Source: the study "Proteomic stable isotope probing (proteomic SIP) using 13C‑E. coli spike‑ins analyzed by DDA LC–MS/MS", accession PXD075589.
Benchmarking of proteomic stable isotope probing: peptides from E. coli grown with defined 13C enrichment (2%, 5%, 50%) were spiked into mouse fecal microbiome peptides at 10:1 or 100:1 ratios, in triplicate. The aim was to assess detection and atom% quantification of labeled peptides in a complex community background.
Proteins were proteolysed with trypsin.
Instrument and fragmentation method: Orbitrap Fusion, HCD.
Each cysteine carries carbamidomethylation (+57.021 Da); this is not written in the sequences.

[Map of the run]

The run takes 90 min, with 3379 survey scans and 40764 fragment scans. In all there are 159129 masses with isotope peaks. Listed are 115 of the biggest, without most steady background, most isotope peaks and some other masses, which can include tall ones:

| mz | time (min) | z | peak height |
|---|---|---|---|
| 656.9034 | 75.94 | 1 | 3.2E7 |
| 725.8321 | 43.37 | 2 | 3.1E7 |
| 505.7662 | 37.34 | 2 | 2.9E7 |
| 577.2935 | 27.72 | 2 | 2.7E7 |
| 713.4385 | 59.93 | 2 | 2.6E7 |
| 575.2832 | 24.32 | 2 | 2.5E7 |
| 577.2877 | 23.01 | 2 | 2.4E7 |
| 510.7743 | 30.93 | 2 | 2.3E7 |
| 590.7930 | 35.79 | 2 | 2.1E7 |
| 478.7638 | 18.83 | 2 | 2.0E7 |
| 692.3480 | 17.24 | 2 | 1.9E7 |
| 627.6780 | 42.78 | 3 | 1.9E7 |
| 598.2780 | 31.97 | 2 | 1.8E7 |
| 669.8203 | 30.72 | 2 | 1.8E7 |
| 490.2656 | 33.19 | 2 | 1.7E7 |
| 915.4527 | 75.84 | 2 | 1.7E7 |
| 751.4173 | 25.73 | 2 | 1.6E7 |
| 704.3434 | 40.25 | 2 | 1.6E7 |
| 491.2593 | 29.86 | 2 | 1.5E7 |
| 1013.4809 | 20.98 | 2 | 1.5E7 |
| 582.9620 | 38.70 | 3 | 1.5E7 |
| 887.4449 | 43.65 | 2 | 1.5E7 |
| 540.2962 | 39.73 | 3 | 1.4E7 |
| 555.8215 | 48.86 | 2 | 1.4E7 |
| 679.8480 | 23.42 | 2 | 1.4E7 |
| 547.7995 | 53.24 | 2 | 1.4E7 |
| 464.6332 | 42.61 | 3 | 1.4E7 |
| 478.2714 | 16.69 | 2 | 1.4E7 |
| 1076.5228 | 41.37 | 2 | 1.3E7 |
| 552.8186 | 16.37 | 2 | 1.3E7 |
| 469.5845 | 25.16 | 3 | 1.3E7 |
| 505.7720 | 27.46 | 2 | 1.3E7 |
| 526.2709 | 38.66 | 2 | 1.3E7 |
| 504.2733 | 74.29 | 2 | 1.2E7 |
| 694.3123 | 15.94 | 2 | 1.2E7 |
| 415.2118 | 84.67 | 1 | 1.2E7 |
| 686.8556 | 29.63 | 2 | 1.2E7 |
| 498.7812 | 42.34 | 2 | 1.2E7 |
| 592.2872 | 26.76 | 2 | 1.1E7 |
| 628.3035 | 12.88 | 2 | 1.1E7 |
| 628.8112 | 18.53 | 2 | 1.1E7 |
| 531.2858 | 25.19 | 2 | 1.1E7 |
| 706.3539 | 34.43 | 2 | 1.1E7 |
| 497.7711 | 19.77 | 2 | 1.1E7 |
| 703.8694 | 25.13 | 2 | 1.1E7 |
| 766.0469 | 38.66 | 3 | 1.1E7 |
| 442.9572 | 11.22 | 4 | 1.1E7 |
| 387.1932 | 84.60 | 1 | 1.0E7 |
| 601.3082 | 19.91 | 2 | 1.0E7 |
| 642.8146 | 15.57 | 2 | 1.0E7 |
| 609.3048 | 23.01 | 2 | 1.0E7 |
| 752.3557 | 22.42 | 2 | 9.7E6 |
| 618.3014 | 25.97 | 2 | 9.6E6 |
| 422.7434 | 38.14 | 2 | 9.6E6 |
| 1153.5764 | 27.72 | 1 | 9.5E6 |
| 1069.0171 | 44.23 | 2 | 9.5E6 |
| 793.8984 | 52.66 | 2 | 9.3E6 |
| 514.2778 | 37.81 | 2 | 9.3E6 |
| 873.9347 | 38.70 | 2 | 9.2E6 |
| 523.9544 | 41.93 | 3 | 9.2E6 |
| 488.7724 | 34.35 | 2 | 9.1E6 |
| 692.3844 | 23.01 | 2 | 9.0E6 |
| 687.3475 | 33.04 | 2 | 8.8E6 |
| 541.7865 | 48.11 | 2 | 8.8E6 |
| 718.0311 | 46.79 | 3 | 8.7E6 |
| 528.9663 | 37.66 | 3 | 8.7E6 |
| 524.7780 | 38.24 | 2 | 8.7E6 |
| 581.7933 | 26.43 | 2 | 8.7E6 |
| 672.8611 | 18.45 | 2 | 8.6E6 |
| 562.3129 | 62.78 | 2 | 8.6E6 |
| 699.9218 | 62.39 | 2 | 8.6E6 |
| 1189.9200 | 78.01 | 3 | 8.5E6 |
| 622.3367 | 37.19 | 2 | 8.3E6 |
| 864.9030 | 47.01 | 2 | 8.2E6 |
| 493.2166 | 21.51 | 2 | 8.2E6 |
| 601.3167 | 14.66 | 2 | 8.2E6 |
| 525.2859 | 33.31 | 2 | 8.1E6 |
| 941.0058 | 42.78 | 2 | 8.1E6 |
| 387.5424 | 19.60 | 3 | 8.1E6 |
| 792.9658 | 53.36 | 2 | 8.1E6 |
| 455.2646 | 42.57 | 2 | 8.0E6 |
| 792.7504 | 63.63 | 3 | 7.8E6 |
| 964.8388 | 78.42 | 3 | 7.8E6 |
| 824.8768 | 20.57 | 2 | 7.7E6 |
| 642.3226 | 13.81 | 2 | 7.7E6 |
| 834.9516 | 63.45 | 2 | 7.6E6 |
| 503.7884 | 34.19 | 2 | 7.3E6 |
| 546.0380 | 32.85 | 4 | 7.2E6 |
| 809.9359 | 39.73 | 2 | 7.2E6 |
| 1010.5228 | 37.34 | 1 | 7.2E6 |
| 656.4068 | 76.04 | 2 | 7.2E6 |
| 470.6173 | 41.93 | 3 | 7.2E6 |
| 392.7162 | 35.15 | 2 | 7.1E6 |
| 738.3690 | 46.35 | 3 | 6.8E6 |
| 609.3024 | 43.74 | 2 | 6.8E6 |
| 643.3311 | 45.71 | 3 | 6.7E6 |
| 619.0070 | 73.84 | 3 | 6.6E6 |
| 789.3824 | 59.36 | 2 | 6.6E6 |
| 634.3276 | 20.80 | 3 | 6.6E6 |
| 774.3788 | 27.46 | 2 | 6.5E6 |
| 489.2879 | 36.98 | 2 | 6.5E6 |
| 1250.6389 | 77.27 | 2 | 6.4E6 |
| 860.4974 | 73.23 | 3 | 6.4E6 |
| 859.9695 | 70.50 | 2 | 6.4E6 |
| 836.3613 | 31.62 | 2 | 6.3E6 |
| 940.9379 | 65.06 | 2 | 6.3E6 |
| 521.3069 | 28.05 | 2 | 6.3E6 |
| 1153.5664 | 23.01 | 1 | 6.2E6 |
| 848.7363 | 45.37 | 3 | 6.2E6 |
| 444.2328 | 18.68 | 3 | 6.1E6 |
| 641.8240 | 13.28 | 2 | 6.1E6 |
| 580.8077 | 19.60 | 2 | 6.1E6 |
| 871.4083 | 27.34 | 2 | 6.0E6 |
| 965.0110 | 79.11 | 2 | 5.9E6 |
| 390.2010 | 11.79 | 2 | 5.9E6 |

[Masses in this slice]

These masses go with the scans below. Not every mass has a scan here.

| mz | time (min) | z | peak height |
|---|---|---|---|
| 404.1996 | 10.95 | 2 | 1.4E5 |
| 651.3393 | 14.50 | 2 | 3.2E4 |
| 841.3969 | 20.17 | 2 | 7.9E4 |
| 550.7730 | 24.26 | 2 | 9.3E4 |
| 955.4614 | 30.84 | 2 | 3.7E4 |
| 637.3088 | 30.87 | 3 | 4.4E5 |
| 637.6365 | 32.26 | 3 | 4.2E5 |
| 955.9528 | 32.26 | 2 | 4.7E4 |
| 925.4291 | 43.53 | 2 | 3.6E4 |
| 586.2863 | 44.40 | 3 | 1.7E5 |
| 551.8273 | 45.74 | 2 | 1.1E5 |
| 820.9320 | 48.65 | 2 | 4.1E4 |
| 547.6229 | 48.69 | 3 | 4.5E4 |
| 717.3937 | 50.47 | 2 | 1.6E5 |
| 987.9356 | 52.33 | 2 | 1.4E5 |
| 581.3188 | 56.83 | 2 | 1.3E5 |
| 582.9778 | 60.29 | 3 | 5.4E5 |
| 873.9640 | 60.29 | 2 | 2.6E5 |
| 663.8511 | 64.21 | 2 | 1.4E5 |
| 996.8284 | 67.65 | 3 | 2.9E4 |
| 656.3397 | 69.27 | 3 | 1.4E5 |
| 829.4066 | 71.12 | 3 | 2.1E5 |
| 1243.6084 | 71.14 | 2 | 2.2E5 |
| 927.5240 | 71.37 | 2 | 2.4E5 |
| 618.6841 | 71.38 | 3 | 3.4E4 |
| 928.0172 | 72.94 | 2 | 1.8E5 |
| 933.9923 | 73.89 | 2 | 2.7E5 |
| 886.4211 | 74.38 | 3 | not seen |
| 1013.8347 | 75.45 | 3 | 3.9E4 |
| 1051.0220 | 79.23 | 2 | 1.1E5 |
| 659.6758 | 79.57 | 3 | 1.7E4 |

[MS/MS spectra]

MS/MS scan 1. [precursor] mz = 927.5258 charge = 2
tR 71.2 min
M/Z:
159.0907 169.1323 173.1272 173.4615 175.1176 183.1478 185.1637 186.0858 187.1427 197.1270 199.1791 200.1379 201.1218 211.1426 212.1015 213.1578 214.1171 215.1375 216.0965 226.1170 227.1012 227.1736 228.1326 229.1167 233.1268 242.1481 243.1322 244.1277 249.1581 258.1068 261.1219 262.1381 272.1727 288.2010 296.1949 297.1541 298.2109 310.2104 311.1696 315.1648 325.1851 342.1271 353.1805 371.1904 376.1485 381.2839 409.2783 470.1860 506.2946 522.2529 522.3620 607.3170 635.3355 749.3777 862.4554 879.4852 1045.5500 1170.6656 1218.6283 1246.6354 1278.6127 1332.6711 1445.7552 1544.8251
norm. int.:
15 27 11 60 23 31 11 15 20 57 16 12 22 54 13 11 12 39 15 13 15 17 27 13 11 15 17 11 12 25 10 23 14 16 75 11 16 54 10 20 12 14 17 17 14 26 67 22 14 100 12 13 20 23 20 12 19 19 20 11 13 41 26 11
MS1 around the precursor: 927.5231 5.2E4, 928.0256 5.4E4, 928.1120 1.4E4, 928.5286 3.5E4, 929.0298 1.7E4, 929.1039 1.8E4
Annotated peaks:
  862.4554 y7
  1218.6283 y11
  1332.6711 y12 +N
  1445.7552 y13 +L
  1544.8251 y14 +V
  211.1426 b2 +IP
  310.2104 b3 +V
  409.2783 b4 +V
  522.3620 b5 +L
  879.4852 b9
  183.1478 a2
  381.2839 a4
  296.1949 internal PVV
  325.1851 internal NLP
Suggested sequence: IPVVLNGGEIVNLPYEK
Confidence: 90%
Other contenders: none

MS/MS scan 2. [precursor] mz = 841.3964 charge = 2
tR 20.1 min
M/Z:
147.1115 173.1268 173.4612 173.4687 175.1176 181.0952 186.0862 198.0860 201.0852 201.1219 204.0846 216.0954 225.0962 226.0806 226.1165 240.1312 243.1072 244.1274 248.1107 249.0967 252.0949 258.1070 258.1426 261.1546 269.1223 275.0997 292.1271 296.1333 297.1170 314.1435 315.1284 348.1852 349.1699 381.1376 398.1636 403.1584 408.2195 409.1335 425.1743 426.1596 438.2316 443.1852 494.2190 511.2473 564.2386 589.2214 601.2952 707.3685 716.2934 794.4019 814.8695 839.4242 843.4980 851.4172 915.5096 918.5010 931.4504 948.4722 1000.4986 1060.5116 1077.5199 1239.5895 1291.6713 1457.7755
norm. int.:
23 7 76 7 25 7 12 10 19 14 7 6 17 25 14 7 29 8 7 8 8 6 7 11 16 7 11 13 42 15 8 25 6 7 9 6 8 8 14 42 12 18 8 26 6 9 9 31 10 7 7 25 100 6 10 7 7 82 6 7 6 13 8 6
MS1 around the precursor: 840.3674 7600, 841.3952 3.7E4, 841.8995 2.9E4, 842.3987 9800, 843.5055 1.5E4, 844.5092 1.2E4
Annotated peaks:
  147.1115 y1 +K
  261.1546 y2 +N
  348.1852 y3 +S
  511.2473 y4 +Y
  707.3685 y6 +PV
  794.4019 y7 +S
  851.4172 y8 +G
  948.4722 y9 +P
  1239.5895 y11 +YQ
  243.1072 b2 +QN
  314.1435 b3 +A
  443.1852 b4 +E
  244.1274 y2-NH3
  494.2190 y4-NH3
  931.4504 y9-NH3
  225.0962 b2-H2O
  226.0806 b2-NH3
  296.1333 b3-H2O
  297.1170 b3-NH3
  425.1743 b4-H2O
  426.1596 b4-NH3
  589.2214 b5-NH3
  716.2934 b6-H2O
  186.0862 internal NA
  201.0852 internal AE
  226.1165 internal QP
  292.1271 internal YQ
  315.1284 internal NAE
  438.2316 internal PGSPV
  601.2952 internal PGSPVY
Suggested sequence: QNAEYQPGSPVYSNK
Confidence: 99%
Other contenders: none

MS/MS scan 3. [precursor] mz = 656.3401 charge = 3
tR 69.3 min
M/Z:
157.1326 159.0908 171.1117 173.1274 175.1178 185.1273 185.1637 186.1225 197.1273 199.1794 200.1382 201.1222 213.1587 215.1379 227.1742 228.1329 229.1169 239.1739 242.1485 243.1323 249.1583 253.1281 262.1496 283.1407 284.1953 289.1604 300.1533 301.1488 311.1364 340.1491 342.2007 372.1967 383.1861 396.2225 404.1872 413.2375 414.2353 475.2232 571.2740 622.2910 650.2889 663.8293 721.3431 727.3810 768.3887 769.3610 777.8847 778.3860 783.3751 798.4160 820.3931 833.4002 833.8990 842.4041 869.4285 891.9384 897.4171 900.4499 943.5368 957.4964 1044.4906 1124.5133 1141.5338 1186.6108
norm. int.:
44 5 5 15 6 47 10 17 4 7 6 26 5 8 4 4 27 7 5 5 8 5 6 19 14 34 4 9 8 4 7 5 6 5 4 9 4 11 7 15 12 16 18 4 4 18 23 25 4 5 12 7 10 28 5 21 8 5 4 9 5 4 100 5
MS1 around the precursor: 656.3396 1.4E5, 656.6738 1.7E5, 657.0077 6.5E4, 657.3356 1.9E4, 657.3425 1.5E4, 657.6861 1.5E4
Annotated peaks:
  175.1178 y1 +R
  289.1604 y2 +N
  404.1872 y3 +D
  475.2232 y4 +A
  622.2910 y5 +F
  769.3610 y6 +F
  897.4171 y7 +Q
  1044.4906 y8 +F
  1141.5338 y9 +P
  571.2740 y9 2+
  663.8293 y11 2+ +GK
  721.3431 y12 2+ +D
  777.8847 y13 2+ +L
  842.4041 y14 2+ +E
  891.9384 y15 2+ +V
  185.1273 b2 +AL
  284.1953 b3 +V
  413.2375 b4 +E
  1124.5133 y9-NH3
  833.4002 y14-H2O 2+
  833.8990 y14-NH3 2+
  157.1326 a2
  185.1637 internal LV-CO
  186.1225 internal GK
  201.1222 internal VE-CO
  213.1587 internal LV
  215.1379 internal EL-CO
  229.1169 internal VE
  243.1323 internal EL
  301.1488 internal DGK
  342.2007 internal LVE
  414.2353 internal LDGK
  778.3860 y13 2+ iso1
Suggested sequence: ALVELDGKPFQFFADNR
Confidence: 99%
Other contenders: none

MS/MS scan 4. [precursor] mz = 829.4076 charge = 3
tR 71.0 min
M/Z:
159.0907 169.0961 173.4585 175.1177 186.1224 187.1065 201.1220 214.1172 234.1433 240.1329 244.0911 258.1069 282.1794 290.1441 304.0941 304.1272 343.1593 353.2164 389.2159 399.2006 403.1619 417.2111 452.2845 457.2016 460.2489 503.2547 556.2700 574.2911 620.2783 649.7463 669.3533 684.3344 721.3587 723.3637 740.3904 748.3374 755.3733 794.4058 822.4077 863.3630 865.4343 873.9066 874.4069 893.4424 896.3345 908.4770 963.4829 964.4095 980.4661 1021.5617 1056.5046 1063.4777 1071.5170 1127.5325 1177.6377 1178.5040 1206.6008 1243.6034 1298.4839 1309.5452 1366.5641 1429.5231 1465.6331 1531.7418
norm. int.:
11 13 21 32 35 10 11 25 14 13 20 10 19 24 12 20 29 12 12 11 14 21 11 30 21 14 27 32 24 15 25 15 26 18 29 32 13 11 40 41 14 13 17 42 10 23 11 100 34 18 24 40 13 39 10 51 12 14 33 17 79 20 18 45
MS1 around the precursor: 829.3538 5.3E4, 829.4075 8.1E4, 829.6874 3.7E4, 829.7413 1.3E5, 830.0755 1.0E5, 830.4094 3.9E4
Annotated peaks:
  175.1177 y1 +R
  290.1441 y2 +D
  460.2489 y4 +GI
  620.2783 y5 +C
  748.3374 y6 +Q
  863.3630 y7 +D
  964.4095 y8 +T
  1063.4777 y9 +V
  1178.5040 y10 +D
  1309.5452 y11 +M
  1366.5641 y12 +G
  1465.6331 y13 +V
  873.9066 y16 2+ +PAL
  214.1172 b2 +NV
  457.2016 b4 +NE
  556.2700 b5 +V
  669.3533 b6 +I
  740.3904 b7 +A
  908.4770 b9 +PA
  1021.5617 b10 +L
  1071.5170 y20-NH3 2+
  723.3637 b7-NH3
  186.1224 a2
  1243.6034 p 2+
  169.0961 internal AP
  201.1220 internal VT
  240.1329 internal APA
  244.0911 internal NE
  282.1794 internal IAP
  304.0941 internal GMD
  343.1593 internal VNE
  353.2164 internal IAPA
  403.1619 internal VGMD
  874.4069 y16 2+ iso1
Suggested sequence: NVNEVIAPALVGMDVTDQCGIDR
Confidence: 99%
Other contenders: none

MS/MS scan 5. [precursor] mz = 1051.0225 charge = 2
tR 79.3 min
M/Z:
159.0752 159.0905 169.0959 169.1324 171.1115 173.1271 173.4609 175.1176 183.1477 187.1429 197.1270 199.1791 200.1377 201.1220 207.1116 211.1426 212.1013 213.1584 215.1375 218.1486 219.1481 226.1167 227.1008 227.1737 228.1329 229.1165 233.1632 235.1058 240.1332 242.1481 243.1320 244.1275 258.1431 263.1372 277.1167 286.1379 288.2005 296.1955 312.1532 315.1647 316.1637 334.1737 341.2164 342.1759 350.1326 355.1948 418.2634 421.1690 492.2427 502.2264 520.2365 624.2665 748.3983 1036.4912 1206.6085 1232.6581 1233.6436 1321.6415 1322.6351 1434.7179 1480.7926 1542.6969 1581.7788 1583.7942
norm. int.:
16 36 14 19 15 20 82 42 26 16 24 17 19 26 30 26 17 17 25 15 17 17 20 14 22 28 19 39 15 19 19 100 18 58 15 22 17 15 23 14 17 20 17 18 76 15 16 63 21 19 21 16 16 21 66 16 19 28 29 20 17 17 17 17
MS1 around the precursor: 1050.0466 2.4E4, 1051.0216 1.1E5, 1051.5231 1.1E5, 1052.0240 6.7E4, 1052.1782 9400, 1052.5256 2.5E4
Annotated peaks:
  218.1486 y2 +AK
  418.2634 y4 +TV
  748.3983 y7 +CGL
  1206.6085 y11
  1321.6415 y12 +D
  1434.7179 y13 +L
  1581.7788 y14 +F
  235.1058 b2 +SF
  350.1326 b3 +D
  421.1690 b4 +A
  520.2365 b5 +V
  200.1377 y2-H2O
  201.1220 y2-NH3
  502.2264 b5-H2O
  207.1116 a2
  492.2427 a5
  286.1379 internal DAV
  1322.6351 y12 iso1
Suggested sequence: SFDAVFLDPFDVCGLTVAK
Confidence: 99%
Other contenders: none

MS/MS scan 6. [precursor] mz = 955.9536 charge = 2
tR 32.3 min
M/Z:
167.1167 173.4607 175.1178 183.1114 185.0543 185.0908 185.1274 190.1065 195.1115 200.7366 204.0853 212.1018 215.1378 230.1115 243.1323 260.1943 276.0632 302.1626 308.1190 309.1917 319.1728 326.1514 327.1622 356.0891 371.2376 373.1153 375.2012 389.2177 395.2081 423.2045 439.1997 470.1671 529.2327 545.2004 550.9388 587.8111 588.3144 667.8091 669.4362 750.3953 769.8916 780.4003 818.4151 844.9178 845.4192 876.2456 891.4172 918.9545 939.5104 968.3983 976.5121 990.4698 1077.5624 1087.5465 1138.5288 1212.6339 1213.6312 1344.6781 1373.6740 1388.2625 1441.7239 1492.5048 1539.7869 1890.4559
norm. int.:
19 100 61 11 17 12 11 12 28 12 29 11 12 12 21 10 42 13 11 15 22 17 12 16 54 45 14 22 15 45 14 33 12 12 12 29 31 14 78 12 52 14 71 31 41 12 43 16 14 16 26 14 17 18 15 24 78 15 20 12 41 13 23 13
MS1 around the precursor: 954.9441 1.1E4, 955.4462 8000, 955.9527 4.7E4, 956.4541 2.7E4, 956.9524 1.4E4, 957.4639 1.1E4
Annotated peaks:
  175.1178 y1 +R
  371.2376 y3 +PV
  669.4362 y6 +GLK
  1213.6312 y11
  1344.6781 y12 +M
  1441.7239 y13 +P
  769.8916 y14 2+ +P
  818.4151 y15 2+ +P
  276.0632 b2 +CD
  373.1153 b3 +P
  470.1671 b4 +P
  326.1514 internal PPM
  423.2045 internal PPPM
  545.2004 internal PTCAN[Deamidated]
Suggested sequence: CDPPPMPTCAN[Deamidated]GLKPVR
Confidence: 98%
Other contenders: none

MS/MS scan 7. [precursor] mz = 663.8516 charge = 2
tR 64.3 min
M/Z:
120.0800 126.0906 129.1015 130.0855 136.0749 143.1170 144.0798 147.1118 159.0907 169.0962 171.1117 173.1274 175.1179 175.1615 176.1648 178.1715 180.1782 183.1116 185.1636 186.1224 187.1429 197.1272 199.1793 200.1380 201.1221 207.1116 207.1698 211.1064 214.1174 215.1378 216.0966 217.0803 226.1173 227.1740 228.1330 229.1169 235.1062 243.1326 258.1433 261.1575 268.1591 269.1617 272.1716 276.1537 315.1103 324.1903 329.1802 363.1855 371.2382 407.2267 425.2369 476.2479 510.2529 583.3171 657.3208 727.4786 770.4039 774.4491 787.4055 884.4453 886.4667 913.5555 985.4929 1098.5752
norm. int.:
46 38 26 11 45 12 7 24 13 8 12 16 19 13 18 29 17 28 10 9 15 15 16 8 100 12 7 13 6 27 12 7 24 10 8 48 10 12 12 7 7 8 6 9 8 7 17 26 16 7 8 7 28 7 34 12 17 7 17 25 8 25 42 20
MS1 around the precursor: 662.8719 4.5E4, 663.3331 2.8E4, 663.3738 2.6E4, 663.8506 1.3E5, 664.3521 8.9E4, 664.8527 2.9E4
Annotated peaks:
  147.1118 y1 +K
  276.1537 y2 +E
  363.1855 y3 +S
  510.2529 y4 +F
  657.3208 y5 +F
  770.4039 y6 +L
  884.4453 y7 +N
  985.4929 y8 +T
  1098.5752 y9 +I
  229.1169 b2 +EV
  129.1015 y1-H2O
  130.0855 y1-NH3
  258.1433 y2-H2O
  211.1064 b2-H2O
  324.1903 b3-H2O
  425.2369 b4-H2O
  201.1221 a2
  187.1429 internal IT-CO
  197.1272 internal IT-H2O
  200.1380 internal NL-CO
  207.1116 internal FS-CO
  215.1378 internal IT
  216.0966 internal TN
  217.0803 internal SE
  228.1330 internal NL
  235.1062 internal FS
  261.1575 internal LF
  329.1802 internal ITN
  476.2479 internal TNLF
  120.0800 F immonium
Suggested sequence: EVITNLFFSEK
Confidence: 99%
Other contenders: none

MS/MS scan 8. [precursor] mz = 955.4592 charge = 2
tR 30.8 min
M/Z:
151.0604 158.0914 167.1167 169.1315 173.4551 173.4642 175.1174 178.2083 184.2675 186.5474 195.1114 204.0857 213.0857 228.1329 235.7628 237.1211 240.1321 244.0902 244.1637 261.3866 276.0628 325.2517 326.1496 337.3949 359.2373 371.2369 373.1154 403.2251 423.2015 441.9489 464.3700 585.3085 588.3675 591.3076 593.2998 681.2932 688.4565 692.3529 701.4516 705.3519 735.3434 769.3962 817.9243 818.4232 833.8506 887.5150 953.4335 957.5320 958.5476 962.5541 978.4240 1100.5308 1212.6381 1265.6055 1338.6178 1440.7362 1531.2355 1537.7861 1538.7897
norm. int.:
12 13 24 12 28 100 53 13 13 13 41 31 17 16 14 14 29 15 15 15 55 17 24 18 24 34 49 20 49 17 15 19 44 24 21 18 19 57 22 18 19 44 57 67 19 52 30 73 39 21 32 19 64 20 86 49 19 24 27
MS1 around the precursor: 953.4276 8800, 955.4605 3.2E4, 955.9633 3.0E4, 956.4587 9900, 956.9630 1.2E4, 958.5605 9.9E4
Against scan 6, this peptide measures about 0.99 Da lighter. Recurring here: scan 6's b2, b3, y1 and y3. Shifted by that mass, divided by the ion's charge: scan 6's y11 to 1212.6381, y13 to 1440.7362, y14 2+ to 769.3962, y15 2+ to 817.9243.
Annotated peaks:
  175.1174 y1 +R
  371.2369 y3 +PV
  1212.6381 y11
  1440.7362 y13 +PM
  1537.7861 y14 +P
  769.3962 y14 2+
  817.9243 y15 2+ +P
  276.0628 b2 +CD
  373.1154 b3 +P
  158.0914 y1-NH3
  326.1496 internal PPM
  423.2015 internal PPPM
  818.4232 y15 2+ iso1
  1538.7897 y14 iso1
Suggested sequence: CDPPPMPTCANGLKPVR
Confidence: 90%
Other contenders: none

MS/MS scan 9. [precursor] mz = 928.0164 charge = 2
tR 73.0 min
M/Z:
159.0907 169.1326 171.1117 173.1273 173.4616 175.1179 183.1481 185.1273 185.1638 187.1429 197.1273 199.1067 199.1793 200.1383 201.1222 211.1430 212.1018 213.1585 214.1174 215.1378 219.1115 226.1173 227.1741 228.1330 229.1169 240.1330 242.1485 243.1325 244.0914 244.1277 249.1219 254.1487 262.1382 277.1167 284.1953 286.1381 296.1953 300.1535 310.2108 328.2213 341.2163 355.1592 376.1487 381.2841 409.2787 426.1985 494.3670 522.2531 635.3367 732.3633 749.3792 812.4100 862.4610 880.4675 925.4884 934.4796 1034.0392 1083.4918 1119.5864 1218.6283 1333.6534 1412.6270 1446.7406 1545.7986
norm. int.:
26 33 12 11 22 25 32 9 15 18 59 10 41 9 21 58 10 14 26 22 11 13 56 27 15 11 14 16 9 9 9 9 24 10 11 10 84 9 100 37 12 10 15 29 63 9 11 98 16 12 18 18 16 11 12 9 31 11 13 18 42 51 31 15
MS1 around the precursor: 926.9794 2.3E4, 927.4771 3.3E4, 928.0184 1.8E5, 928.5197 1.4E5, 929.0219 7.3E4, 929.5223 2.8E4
Relative to scan 1, this peptide measures about 0.98 Da heavier. The peaks in common include scan 1's b2, b3, b4, y7 and y11. Shifted by that mass: that scan's b9 to 880.4675, y12 to 1333.6534, y13 to 1446.7406, y14 to 1545.7986.
Annotated peaks:
  862.4610 y7
  1218.6283 y11
  1333.6534 y12 +N[Deamidated]
  1446.7406 y13 +L
  1545.7986 y14 +V
  211.1430 b2 +IP
  310.2108 b3 +V
  409.2787 b4 +V
  880.4675 b9
  183.1481 a2
  381.2841 a4
  244.0914 internal GGE
  286.1381 internal LN[Deamidated]G
  296.1953 internal PVV
  300.1535 internal GEI
Suggested sequence: IPVVLN[Deamidated]GGEIVNLPYEK
Confidence: 90%
Other contenders: none

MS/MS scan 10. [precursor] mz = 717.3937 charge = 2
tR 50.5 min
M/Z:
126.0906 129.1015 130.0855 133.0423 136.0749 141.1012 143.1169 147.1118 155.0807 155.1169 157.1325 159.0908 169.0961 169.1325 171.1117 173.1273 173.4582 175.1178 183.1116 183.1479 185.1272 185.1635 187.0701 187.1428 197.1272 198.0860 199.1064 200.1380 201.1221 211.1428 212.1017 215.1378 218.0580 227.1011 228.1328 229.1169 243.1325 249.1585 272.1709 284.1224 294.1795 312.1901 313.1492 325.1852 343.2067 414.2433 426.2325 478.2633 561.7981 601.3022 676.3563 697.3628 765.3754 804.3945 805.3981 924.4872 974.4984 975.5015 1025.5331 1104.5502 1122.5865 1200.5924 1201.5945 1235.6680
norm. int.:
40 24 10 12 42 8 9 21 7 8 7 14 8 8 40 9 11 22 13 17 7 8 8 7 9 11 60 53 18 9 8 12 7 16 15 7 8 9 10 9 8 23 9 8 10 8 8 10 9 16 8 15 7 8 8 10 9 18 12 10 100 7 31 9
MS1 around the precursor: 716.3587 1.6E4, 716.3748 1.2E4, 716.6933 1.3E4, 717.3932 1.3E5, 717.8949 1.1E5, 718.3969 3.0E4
Annotated peaks:
  175.1178 y1 +R
  272.1709 y2 +P
  697.3628 y5 +YVY
  924.4872 y7 +NI
  1025.5331 y8 +T
  1122.5865 y9 +P
  561.7981 y9 2+
  1235.6680 y10 +I
  199.1064 b2 +TP
  312.1901 b3 +I
  294.1795 b3-H2O
  171.1117 a2
  313.1492 internal PTN
  426.2325 internal IPTN
  136.0749 Y immonium
Suggested sequence: TPIPTNIYVYPR
Confidence: 99%
Other contenders: none

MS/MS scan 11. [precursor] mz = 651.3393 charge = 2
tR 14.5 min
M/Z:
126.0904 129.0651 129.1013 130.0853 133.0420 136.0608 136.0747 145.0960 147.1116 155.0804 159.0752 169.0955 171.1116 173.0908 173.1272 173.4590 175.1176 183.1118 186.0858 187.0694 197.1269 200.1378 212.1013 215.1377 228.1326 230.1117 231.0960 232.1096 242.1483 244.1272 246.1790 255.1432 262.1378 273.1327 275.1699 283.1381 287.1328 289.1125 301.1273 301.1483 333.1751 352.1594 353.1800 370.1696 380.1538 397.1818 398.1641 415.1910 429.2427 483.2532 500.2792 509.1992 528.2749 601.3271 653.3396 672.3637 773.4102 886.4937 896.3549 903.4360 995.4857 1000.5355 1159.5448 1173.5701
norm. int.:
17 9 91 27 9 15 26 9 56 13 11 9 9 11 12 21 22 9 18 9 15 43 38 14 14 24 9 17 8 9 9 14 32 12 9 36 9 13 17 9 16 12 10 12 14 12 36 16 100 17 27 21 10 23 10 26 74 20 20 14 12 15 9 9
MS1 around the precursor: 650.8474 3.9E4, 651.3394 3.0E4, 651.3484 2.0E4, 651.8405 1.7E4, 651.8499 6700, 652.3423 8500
Annotated peaks:
  147.1116 y1 +K
  262.1378 y2 +D
  333.1751 y3 +A
  903.4360 y8
  1173.5701 y11 +AQA
  200.1378 b2 +KA
  129.1013 y1-H2O
  130.0853 y1-NH3
  244.1272 y2-H2O
  183.1118 b2-NH3
Suggested sequence: KAQADIDNLADK
Confidence: 99%
Other contenders: none

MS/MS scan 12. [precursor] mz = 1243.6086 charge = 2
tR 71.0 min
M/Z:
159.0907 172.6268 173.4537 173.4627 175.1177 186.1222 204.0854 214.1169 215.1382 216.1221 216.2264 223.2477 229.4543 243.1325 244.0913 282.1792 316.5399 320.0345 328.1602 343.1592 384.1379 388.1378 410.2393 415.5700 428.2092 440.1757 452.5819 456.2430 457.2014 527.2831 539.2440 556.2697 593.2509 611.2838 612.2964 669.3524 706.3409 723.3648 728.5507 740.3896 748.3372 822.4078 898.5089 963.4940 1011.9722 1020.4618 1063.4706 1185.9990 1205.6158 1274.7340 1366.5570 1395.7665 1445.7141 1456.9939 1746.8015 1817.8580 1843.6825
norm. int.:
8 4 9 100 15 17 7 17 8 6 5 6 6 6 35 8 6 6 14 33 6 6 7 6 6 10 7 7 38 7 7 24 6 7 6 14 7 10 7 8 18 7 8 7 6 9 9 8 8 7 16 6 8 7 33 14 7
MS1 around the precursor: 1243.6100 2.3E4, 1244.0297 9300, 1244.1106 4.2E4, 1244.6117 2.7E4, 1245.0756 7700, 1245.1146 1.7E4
The same neutral mass as scan 4, at another charge and at about the same time. Shared peaks include that scan's b4, b5, b6, b7, y1, y6, y9 and y12.
Annotated peaks:
  175.1177 y1 +R
  748.3372 y6
  1063.4706 y9 +VTD
  1366.5570 y12 +GMD
  1746.8015 y16
  1817.8580 y17 +A
  214.1169 b2 +NV
  328.1602 b3 +N
  457.2014 b4 +E
  556.2697 b5 +V
  669.3524 b6 +I
  740.3896 b7 +A
  440.1757 b4-NH3
  539.2440 b5-NH3
  723.3648 b7-NH3
  186.1222 a2
  282.1792 internal IAP
  343.1592 internal VNE
  456.2430 internal NEVI
Suggested sequence: NVNEVIAPALVGMDVTDQCGIDR
Confidence: 90%
Other contenders: none

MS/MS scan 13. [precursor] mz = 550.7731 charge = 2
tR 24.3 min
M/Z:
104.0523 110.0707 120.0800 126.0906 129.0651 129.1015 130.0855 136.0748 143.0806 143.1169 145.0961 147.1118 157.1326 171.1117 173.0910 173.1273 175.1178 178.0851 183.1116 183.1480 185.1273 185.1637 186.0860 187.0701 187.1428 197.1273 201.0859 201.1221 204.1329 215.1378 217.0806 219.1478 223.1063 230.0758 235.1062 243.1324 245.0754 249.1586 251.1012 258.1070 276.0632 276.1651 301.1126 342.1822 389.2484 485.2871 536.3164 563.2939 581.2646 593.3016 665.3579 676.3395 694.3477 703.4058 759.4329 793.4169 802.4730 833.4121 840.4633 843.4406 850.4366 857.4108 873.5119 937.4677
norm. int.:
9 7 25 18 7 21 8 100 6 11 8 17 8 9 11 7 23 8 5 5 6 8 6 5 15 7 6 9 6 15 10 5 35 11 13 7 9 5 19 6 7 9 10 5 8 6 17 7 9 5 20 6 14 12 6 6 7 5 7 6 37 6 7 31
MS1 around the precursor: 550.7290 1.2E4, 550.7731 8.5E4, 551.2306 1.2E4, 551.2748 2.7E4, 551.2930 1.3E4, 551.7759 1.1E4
Annotated peaks:
  175.1178 y1 +R
  276.1651 y2 +T
  389.2484 y3 +L
  536.3164 y4 +F
  665.3579 y5 +E
  850.4366 y7 +AN
  937.4677 y8 +S
  251.1012 b2 +YS
  833.4121 y7-NH3
  223.1063 a2
  186.0860 internal AN
  187.1428 internal LT-CO
  197.1273 internal LT-H2O
  215.1378 internal LT
  120.0800 F immonium
  136.0748 Y immonium
Suggested sequence: YSANEFLTR
Confidence: 99%
Other contenders: none

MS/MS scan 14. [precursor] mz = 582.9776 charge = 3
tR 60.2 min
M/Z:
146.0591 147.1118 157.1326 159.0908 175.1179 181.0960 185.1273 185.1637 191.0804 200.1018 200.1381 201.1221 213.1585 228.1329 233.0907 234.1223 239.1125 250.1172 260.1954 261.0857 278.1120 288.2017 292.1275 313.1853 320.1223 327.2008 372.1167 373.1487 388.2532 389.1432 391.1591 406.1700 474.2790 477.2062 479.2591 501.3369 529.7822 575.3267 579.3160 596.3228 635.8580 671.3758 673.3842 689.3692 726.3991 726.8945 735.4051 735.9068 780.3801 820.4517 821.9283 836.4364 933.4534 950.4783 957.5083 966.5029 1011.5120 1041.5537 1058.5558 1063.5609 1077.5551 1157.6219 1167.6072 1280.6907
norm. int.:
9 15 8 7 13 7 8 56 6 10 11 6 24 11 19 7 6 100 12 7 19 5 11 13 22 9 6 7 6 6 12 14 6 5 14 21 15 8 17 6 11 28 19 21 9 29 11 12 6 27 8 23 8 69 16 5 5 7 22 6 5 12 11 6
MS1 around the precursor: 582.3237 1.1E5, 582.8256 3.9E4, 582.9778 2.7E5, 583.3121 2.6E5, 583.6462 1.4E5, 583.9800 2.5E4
Annotated peaks:
  147.1118 y1 +K
  260.1954 y2 +L
  388.2532 y4 +GA
  501.3369 y5 +L
  673.3842 y7 +GD
  820.4517 y8 +F
  957.5083 y9 +H
  479.2591 y9 2+
  1058.5558 y10 +T
  529.7822 y10 2+
  1157.6219 y11 +V
  579.3160 y11 2+
  635.8580 y12 2+ +I
  671.3758 y13 2+ +A
  735.4051 y14 2+ +Q
  278.1120 b2 +NY
  406.1700 b3 +Q
  477.2062 b4 +A
  726.3991 y14-H2O 2+
  726.8945 y14-NH3 2+
  261.0857 b2-NH3
  389.1432 b3-NH3
  250.1172 a2
  157.1326 internal AI-CO
  185.1273 internal AI
  200.1018 internal QA
  201.1221 internal VT
  239.1125 internal TH
  292.1275 internal YQ
  313.1853 internal QAI
  320.1223 internal FGD
  735.9068 y14 2+ iso1
Suggested sequence: NYQAIVTHFGDLGALK
Confidence: 99%
Other contenders: none
Likely interfering peptide: VLNFNTWIR, 2+, precursor 581.82. Ions: y1 175.1179, b2 213.1585, y2 288.2017, b3 327.2008, y3 474.2790, y4 575.3267, y5 689.3692, y6 836.4364, y7 950.4783, y8 1063.5609

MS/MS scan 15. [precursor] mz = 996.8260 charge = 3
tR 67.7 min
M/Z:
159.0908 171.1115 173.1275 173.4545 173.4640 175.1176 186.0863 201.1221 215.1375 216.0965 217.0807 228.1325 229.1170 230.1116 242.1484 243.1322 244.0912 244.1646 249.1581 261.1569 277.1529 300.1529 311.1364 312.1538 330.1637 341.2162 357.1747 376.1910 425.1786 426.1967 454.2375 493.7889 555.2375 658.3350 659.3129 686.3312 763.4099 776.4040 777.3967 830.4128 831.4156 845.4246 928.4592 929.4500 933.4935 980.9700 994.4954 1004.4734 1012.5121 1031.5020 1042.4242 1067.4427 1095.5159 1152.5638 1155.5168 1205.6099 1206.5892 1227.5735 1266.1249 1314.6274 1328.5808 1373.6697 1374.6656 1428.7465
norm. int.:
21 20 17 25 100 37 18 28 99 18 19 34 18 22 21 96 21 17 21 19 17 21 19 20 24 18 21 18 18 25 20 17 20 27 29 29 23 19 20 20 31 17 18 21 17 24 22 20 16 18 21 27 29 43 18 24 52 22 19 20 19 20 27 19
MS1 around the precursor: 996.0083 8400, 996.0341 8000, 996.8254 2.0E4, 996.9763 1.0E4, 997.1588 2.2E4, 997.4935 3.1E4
Annotated peaks:
  175.1176 y1 +R
  1206.5892 y11
  830.4128 y15 2+
  1095.5159 y19 2+
  1373.6697 y25 2+
  243.1322 b2 +IE
  330.1637 b3 +S
  686.3312 b7
  928.4592 b9 +IE
  312.1538 b3-H2O
  555.2375 b6-H2O
  215.1375 a2
  658.3350 a7
  228.1325 internal GGL
  244.0912 internal EGG
  341.2162 internal GGLI
  357.1747 internal EGGL
  454.2375 internal PNNK
  159.0908 W immonium
Suggested sequence: IESEGGLIETWNPNNKPFQ[Deamidated]CAGVALSR
Confidence: 65%
Other contenders: IESEGGLIETWNPNN[Deamidated]KPFQCAGVALSR, probability 10%; IESEGGLIETWNPN[Deamidated]NKPFQCAGVALSR, probability 5%

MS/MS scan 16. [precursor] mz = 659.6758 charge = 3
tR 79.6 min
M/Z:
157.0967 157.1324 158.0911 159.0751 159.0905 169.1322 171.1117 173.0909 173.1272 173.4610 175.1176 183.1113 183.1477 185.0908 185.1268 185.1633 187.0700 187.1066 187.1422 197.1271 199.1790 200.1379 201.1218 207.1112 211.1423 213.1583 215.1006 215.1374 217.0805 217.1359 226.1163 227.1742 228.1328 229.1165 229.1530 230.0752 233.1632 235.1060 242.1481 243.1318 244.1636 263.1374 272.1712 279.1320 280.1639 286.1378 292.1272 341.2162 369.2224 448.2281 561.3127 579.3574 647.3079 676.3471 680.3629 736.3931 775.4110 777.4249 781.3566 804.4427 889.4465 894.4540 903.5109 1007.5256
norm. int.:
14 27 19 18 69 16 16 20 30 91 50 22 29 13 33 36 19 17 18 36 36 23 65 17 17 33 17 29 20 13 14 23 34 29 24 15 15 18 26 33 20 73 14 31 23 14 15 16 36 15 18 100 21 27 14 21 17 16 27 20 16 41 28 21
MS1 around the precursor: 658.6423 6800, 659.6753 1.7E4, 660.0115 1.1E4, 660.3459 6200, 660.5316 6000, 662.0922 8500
Annotated peaks: -
Suggested sequence: unknown

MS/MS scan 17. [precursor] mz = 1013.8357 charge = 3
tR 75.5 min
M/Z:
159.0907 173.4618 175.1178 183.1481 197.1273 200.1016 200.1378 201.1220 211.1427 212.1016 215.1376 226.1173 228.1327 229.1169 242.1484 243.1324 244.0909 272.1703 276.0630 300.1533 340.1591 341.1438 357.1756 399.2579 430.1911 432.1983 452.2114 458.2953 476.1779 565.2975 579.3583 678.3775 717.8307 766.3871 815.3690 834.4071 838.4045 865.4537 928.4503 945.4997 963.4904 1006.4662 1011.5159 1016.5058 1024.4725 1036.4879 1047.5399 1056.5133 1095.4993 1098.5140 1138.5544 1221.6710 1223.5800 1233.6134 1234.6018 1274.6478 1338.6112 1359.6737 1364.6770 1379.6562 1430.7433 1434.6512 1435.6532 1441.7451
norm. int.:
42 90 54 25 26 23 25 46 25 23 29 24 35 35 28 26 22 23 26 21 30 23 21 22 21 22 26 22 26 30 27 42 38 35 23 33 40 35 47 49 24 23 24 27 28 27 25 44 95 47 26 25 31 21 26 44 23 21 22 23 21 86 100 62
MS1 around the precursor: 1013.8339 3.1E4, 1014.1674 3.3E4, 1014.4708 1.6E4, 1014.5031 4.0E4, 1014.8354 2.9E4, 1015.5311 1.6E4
Annotated peaks:
  175.1178 y1 +R
  1095.4993 y9
  1434.6512 y13
  717.8307 y13 2+
  1056.5133 y20 2+
  244.0909 b3 +GDA
  815.3690 b8
  928.4503 b9 +L
  1379.6562 b14
  226.1173 internal PAG
  300.1533 internal GEI
  340.1591 internal PNGA
  452.2114 internal PPAGE
  565.2975 internal PPAGEI
  159.0907 W immonium
  1435.6532 y13 iso1
Suggested sequence: GDAVQLACLPPAGEILPNGAPCYISGWGR
Confidence: 90%
Other contenders: none

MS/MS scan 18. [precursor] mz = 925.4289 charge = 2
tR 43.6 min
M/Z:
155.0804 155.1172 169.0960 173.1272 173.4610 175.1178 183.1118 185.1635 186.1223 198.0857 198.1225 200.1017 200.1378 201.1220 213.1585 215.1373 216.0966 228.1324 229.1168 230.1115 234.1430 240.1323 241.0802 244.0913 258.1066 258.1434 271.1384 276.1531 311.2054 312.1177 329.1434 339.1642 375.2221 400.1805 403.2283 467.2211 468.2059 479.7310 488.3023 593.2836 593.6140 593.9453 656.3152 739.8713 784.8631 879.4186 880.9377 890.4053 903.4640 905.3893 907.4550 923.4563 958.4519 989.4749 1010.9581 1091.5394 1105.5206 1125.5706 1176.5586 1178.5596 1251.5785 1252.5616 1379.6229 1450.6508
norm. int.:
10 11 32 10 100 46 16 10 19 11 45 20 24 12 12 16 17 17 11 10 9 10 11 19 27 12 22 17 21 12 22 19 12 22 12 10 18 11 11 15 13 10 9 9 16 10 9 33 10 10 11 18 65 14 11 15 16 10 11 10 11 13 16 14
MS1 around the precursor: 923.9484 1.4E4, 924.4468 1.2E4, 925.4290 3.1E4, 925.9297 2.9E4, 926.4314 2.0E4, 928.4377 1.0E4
Annotated peaks:
  276.1531 y2 +EK
  375.2221 y3 +V
  488.3023 y4 +L
  890.4053 y8
  989.4749 y9 +V
  1251.5785 y11 +DF
  1379.6229 y13 +GA
  1450.6508 y14 +A
  271.1384 b3 +AAQ
  400.1805 b4 +E
  258.1434 y2-H2O
Suggested sequence: AAQEAGADFVGDDDLVEK
Confidence: 99%
Other contenders: none

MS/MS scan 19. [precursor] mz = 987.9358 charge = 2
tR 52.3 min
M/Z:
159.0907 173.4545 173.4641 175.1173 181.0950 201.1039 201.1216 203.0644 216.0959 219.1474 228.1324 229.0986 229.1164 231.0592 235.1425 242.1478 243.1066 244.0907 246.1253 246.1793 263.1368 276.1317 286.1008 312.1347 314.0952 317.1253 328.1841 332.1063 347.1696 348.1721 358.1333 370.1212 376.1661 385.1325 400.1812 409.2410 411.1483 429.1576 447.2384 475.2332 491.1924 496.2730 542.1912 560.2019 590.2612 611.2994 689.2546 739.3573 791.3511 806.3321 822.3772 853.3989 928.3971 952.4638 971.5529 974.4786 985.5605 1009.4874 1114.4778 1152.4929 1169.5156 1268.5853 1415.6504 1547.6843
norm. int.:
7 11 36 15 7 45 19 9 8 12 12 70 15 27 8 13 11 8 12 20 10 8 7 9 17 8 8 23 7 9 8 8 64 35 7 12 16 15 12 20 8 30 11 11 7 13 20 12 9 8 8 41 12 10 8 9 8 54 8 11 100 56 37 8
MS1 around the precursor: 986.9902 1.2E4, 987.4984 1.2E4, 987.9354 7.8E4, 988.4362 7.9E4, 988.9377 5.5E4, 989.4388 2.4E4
Annotated peaks:
  246.1793 y2 +VK
  409.2410 y3 +Y
  496.2730 y4 +S
  611.2994 y5 +D
  739.3573 y6 +Q
  853.3989 y7 +N
  952.4638 y8 +V
  1009.4874 y9 +G
  1169.5156 y10 +C
  1268.5853 y11 +V
  1415.6504 y12 +F
  822.3772 y14 2+ +PM
  231.0592 b2 +DD
  332.1063 b3 +T
  429.1576 b4 +P
  560.2019 b5 +M
  806.3321 b7 +FV
  1152.4929 y10-NH3
  314.0952 b3-H2O
  411.1483 b4-H2O
  542.1912 b5-H2O
  689.2546 b6-H2O
  203.0644 a2
  201.1039 internal PM-CO
  216.0959 internal QD-CO
  229.0986 internal PM
  235.1425 internal YV-CO
  243.1066 internal NQ
  244.0907 internal QD
  263.1368 internal YV
  317.1253 internal VCG
  358.1333 internal NQD
  376.1661 internal PMF
  475.2332 internal PMFV
Suggested sequence: DDTPMFVCGVNQDSYVK
Confidence: 99%
Other contenders: none

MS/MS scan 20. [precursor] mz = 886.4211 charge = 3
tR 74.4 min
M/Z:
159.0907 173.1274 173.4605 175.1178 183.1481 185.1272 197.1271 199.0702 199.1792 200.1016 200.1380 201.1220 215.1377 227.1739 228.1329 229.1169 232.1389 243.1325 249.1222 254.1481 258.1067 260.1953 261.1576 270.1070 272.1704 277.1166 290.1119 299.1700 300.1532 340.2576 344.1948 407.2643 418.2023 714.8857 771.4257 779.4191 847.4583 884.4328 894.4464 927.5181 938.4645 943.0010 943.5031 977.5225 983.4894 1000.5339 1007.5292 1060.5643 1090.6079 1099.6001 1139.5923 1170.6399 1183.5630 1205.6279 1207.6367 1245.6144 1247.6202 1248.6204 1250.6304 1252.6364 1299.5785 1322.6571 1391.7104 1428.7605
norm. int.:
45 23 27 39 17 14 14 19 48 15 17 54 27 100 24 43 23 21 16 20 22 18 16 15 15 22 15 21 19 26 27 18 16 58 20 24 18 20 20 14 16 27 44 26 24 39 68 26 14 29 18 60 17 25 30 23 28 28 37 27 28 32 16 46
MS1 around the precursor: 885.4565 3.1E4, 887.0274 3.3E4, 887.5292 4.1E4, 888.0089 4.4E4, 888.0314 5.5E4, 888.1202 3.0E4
Annotated peaks: -
Suggested sequence: unassigned

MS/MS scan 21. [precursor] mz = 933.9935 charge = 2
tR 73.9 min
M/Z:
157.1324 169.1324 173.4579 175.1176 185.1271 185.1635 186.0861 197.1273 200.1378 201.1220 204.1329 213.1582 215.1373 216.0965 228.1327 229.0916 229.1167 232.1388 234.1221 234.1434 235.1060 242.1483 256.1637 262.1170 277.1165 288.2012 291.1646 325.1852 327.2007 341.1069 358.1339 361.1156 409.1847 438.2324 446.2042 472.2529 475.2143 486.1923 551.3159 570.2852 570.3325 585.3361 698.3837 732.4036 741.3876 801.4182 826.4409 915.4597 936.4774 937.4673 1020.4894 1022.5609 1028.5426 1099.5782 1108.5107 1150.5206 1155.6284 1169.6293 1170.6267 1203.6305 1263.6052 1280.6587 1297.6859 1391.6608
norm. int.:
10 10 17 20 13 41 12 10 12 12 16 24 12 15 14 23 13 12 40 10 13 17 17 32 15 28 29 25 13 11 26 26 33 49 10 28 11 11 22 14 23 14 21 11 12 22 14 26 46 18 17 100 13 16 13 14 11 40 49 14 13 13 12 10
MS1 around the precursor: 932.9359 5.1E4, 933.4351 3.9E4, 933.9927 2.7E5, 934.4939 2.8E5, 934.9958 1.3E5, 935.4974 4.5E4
Annotated peaks:
  204.1329 y2 +GK
  291.1646 y3 +S
  438.2324 y4 +F
  551.3159 y5 +I
  698.3837 y6 +F
  826.4409 y7 +Q
  1022.5609 y9 +PV
  1169.6293 y10 +F
  1297.6859 y11 +Q
  213.1582 b2 +IV
  327.2007 b3 +N
  570.2852 b5 +NE
  1280.6587 y11-NH3
  185.1635 a2
  325.1852 internal PVQ
  358.1339 internal NNE
  472.2529 internal QFPV
  486.1923 internal NNEQ
  585.3361 internal PVQFI
  732.4036 internal PVQFIF
  1170.6267 y10 iso1
Suggested sequence: IVNNEQFPVQFIFSGK
Confidence: 99%
Other contenders: none

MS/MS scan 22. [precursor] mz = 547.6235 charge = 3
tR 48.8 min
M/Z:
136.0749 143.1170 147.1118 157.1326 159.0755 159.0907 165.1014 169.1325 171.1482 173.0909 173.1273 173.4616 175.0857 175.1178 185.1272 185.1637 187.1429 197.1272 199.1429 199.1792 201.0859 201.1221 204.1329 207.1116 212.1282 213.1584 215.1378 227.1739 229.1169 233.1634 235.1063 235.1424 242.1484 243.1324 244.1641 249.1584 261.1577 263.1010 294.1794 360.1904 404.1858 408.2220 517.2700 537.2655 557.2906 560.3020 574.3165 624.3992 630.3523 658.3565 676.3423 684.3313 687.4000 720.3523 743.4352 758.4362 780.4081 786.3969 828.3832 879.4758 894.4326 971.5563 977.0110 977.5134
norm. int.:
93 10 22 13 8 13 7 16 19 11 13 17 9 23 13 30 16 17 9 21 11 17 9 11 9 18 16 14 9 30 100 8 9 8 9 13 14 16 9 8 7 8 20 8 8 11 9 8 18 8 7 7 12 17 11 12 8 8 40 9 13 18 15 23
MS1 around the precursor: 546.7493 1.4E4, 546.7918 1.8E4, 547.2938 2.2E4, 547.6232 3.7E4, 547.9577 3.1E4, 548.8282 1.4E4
Annotated peaks:
  147.1118 y1 +K
  574.3165 y5
  687.4000 y6 +L
  758.4362 y7 +A
  557.2906 b5
  720.3523 b6 +Y
  201.1221 y2-NH3
  136.0749 Y immonium
Suggested sequence: KLDEAYYALQEVAK
Confidence: 90%
Other contenders: none

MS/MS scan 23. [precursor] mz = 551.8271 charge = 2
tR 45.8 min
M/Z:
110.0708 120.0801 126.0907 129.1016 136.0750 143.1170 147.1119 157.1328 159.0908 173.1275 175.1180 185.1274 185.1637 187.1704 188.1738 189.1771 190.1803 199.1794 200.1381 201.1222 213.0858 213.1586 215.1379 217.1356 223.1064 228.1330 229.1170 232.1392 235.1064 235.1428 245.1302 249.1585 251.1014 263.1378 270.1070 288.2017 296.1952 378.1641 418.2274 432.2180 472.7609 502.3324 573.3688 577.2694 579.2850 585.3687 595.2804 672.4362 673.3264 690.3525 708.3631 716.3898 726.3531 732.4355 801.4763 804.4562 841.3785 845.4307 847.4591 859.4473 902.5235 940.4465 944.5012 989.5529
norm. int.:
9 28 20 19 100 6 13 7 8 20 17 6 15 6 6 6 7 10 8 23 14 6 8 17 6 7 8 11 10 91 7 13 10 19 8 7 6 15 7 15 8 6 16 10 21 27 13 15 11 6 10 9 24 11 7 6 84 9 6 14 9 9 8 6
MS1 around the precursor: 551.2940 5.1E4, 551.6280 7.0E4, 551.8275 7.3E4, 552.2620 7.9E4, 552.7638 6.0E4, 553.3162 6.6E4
Annotated peaks:
  175.1180 y1 +R
  288.2017 y2 +L
  502.3324 y4 +TL
  573.3688 y5 +A
  672.4362 y6 +V
  801.4763 y7 +E
  902.5235 y8 +T
  989.5529 y9 +S
  201.1222 b2 +LS
  173.1275 a2
Suggested sequence: LSTEVATLLR
Confidence: 90%
Other contenders: none

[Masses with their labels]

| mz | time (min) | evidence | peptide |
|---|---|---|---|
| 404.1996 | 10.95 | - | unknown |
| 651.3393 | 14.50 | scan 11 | KAQADIDNLADK |
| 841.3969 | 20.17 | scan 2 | QNAEYQPGSPVYSNK |
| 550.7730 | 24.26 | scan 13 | YSANEFLTR |
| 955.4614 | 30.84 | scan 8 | CDPPPMPTCANGLKPVR |
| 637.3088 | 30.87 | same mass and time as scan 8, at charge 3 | CDPPPMPTCANGLKPVR |
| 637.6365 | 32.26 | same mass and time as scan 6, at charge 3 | CDPPPMPTCAN[Deamidated]GLKPVR |
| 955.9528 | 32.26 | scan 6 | CDPPPMPTCAN[Deamidated]GLKPVR |
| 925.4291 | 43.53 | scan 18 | AAQEAGADFVGDDDLVEK |
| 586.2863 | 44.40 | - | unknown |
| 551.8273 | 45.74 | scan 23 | LSTEVATLLR |
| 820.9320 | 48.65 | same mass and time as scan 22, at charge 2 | KLDEAYYALQEVAK |
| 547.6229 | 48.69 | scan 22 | KLDEAYYALQEVAK |
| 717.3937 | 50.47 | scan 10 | TPIPTNIYVYPR |
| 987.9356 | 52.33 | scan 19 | DDTPMFVCGVNQDSYVK |
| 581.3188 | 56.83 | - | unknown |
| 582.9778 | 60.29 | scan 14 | NYQAIVTHFGDLGALK |
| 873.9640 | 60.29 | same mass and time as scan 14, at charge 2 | NYQAIVTHFGDLGALK |
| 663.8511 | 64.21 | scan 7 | EVITNLFFSEK |
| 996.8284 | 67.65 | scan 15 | IESEGGLIETWNPNNKPFQ[Deamidated]CAGVALSR (uncertain) |
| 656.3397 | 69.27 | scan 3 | ALVELDGKPFQFFADNR |
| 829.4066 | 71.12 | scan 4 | NVNEVIAPALVGMDVTDQCGIDR |
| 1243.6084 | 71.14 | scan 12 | NVNEVIAPALVGMDVTDQCGIDR |
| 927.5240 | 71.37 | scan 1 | IPVVLNGGEIVNLPYEK |
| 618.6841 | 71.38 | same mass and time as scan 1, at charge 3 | IPVVLNGGEIVNLPYEK |
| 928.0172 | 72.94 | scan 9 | IPVVLN[Deamidated]GGEIVNLPYEK |
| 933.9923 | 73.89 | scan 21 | IVNNEQFPVQFIFSGK |
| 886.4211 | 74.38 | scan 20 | unknown |
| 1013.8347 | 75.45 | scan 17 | GDAVQLACLPPAGEILPNGAPCYISGWGR |
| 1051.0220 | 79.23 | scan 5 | SFDAVFLDPFDVCGLTVAK |
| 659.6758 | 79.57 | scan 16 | unknown |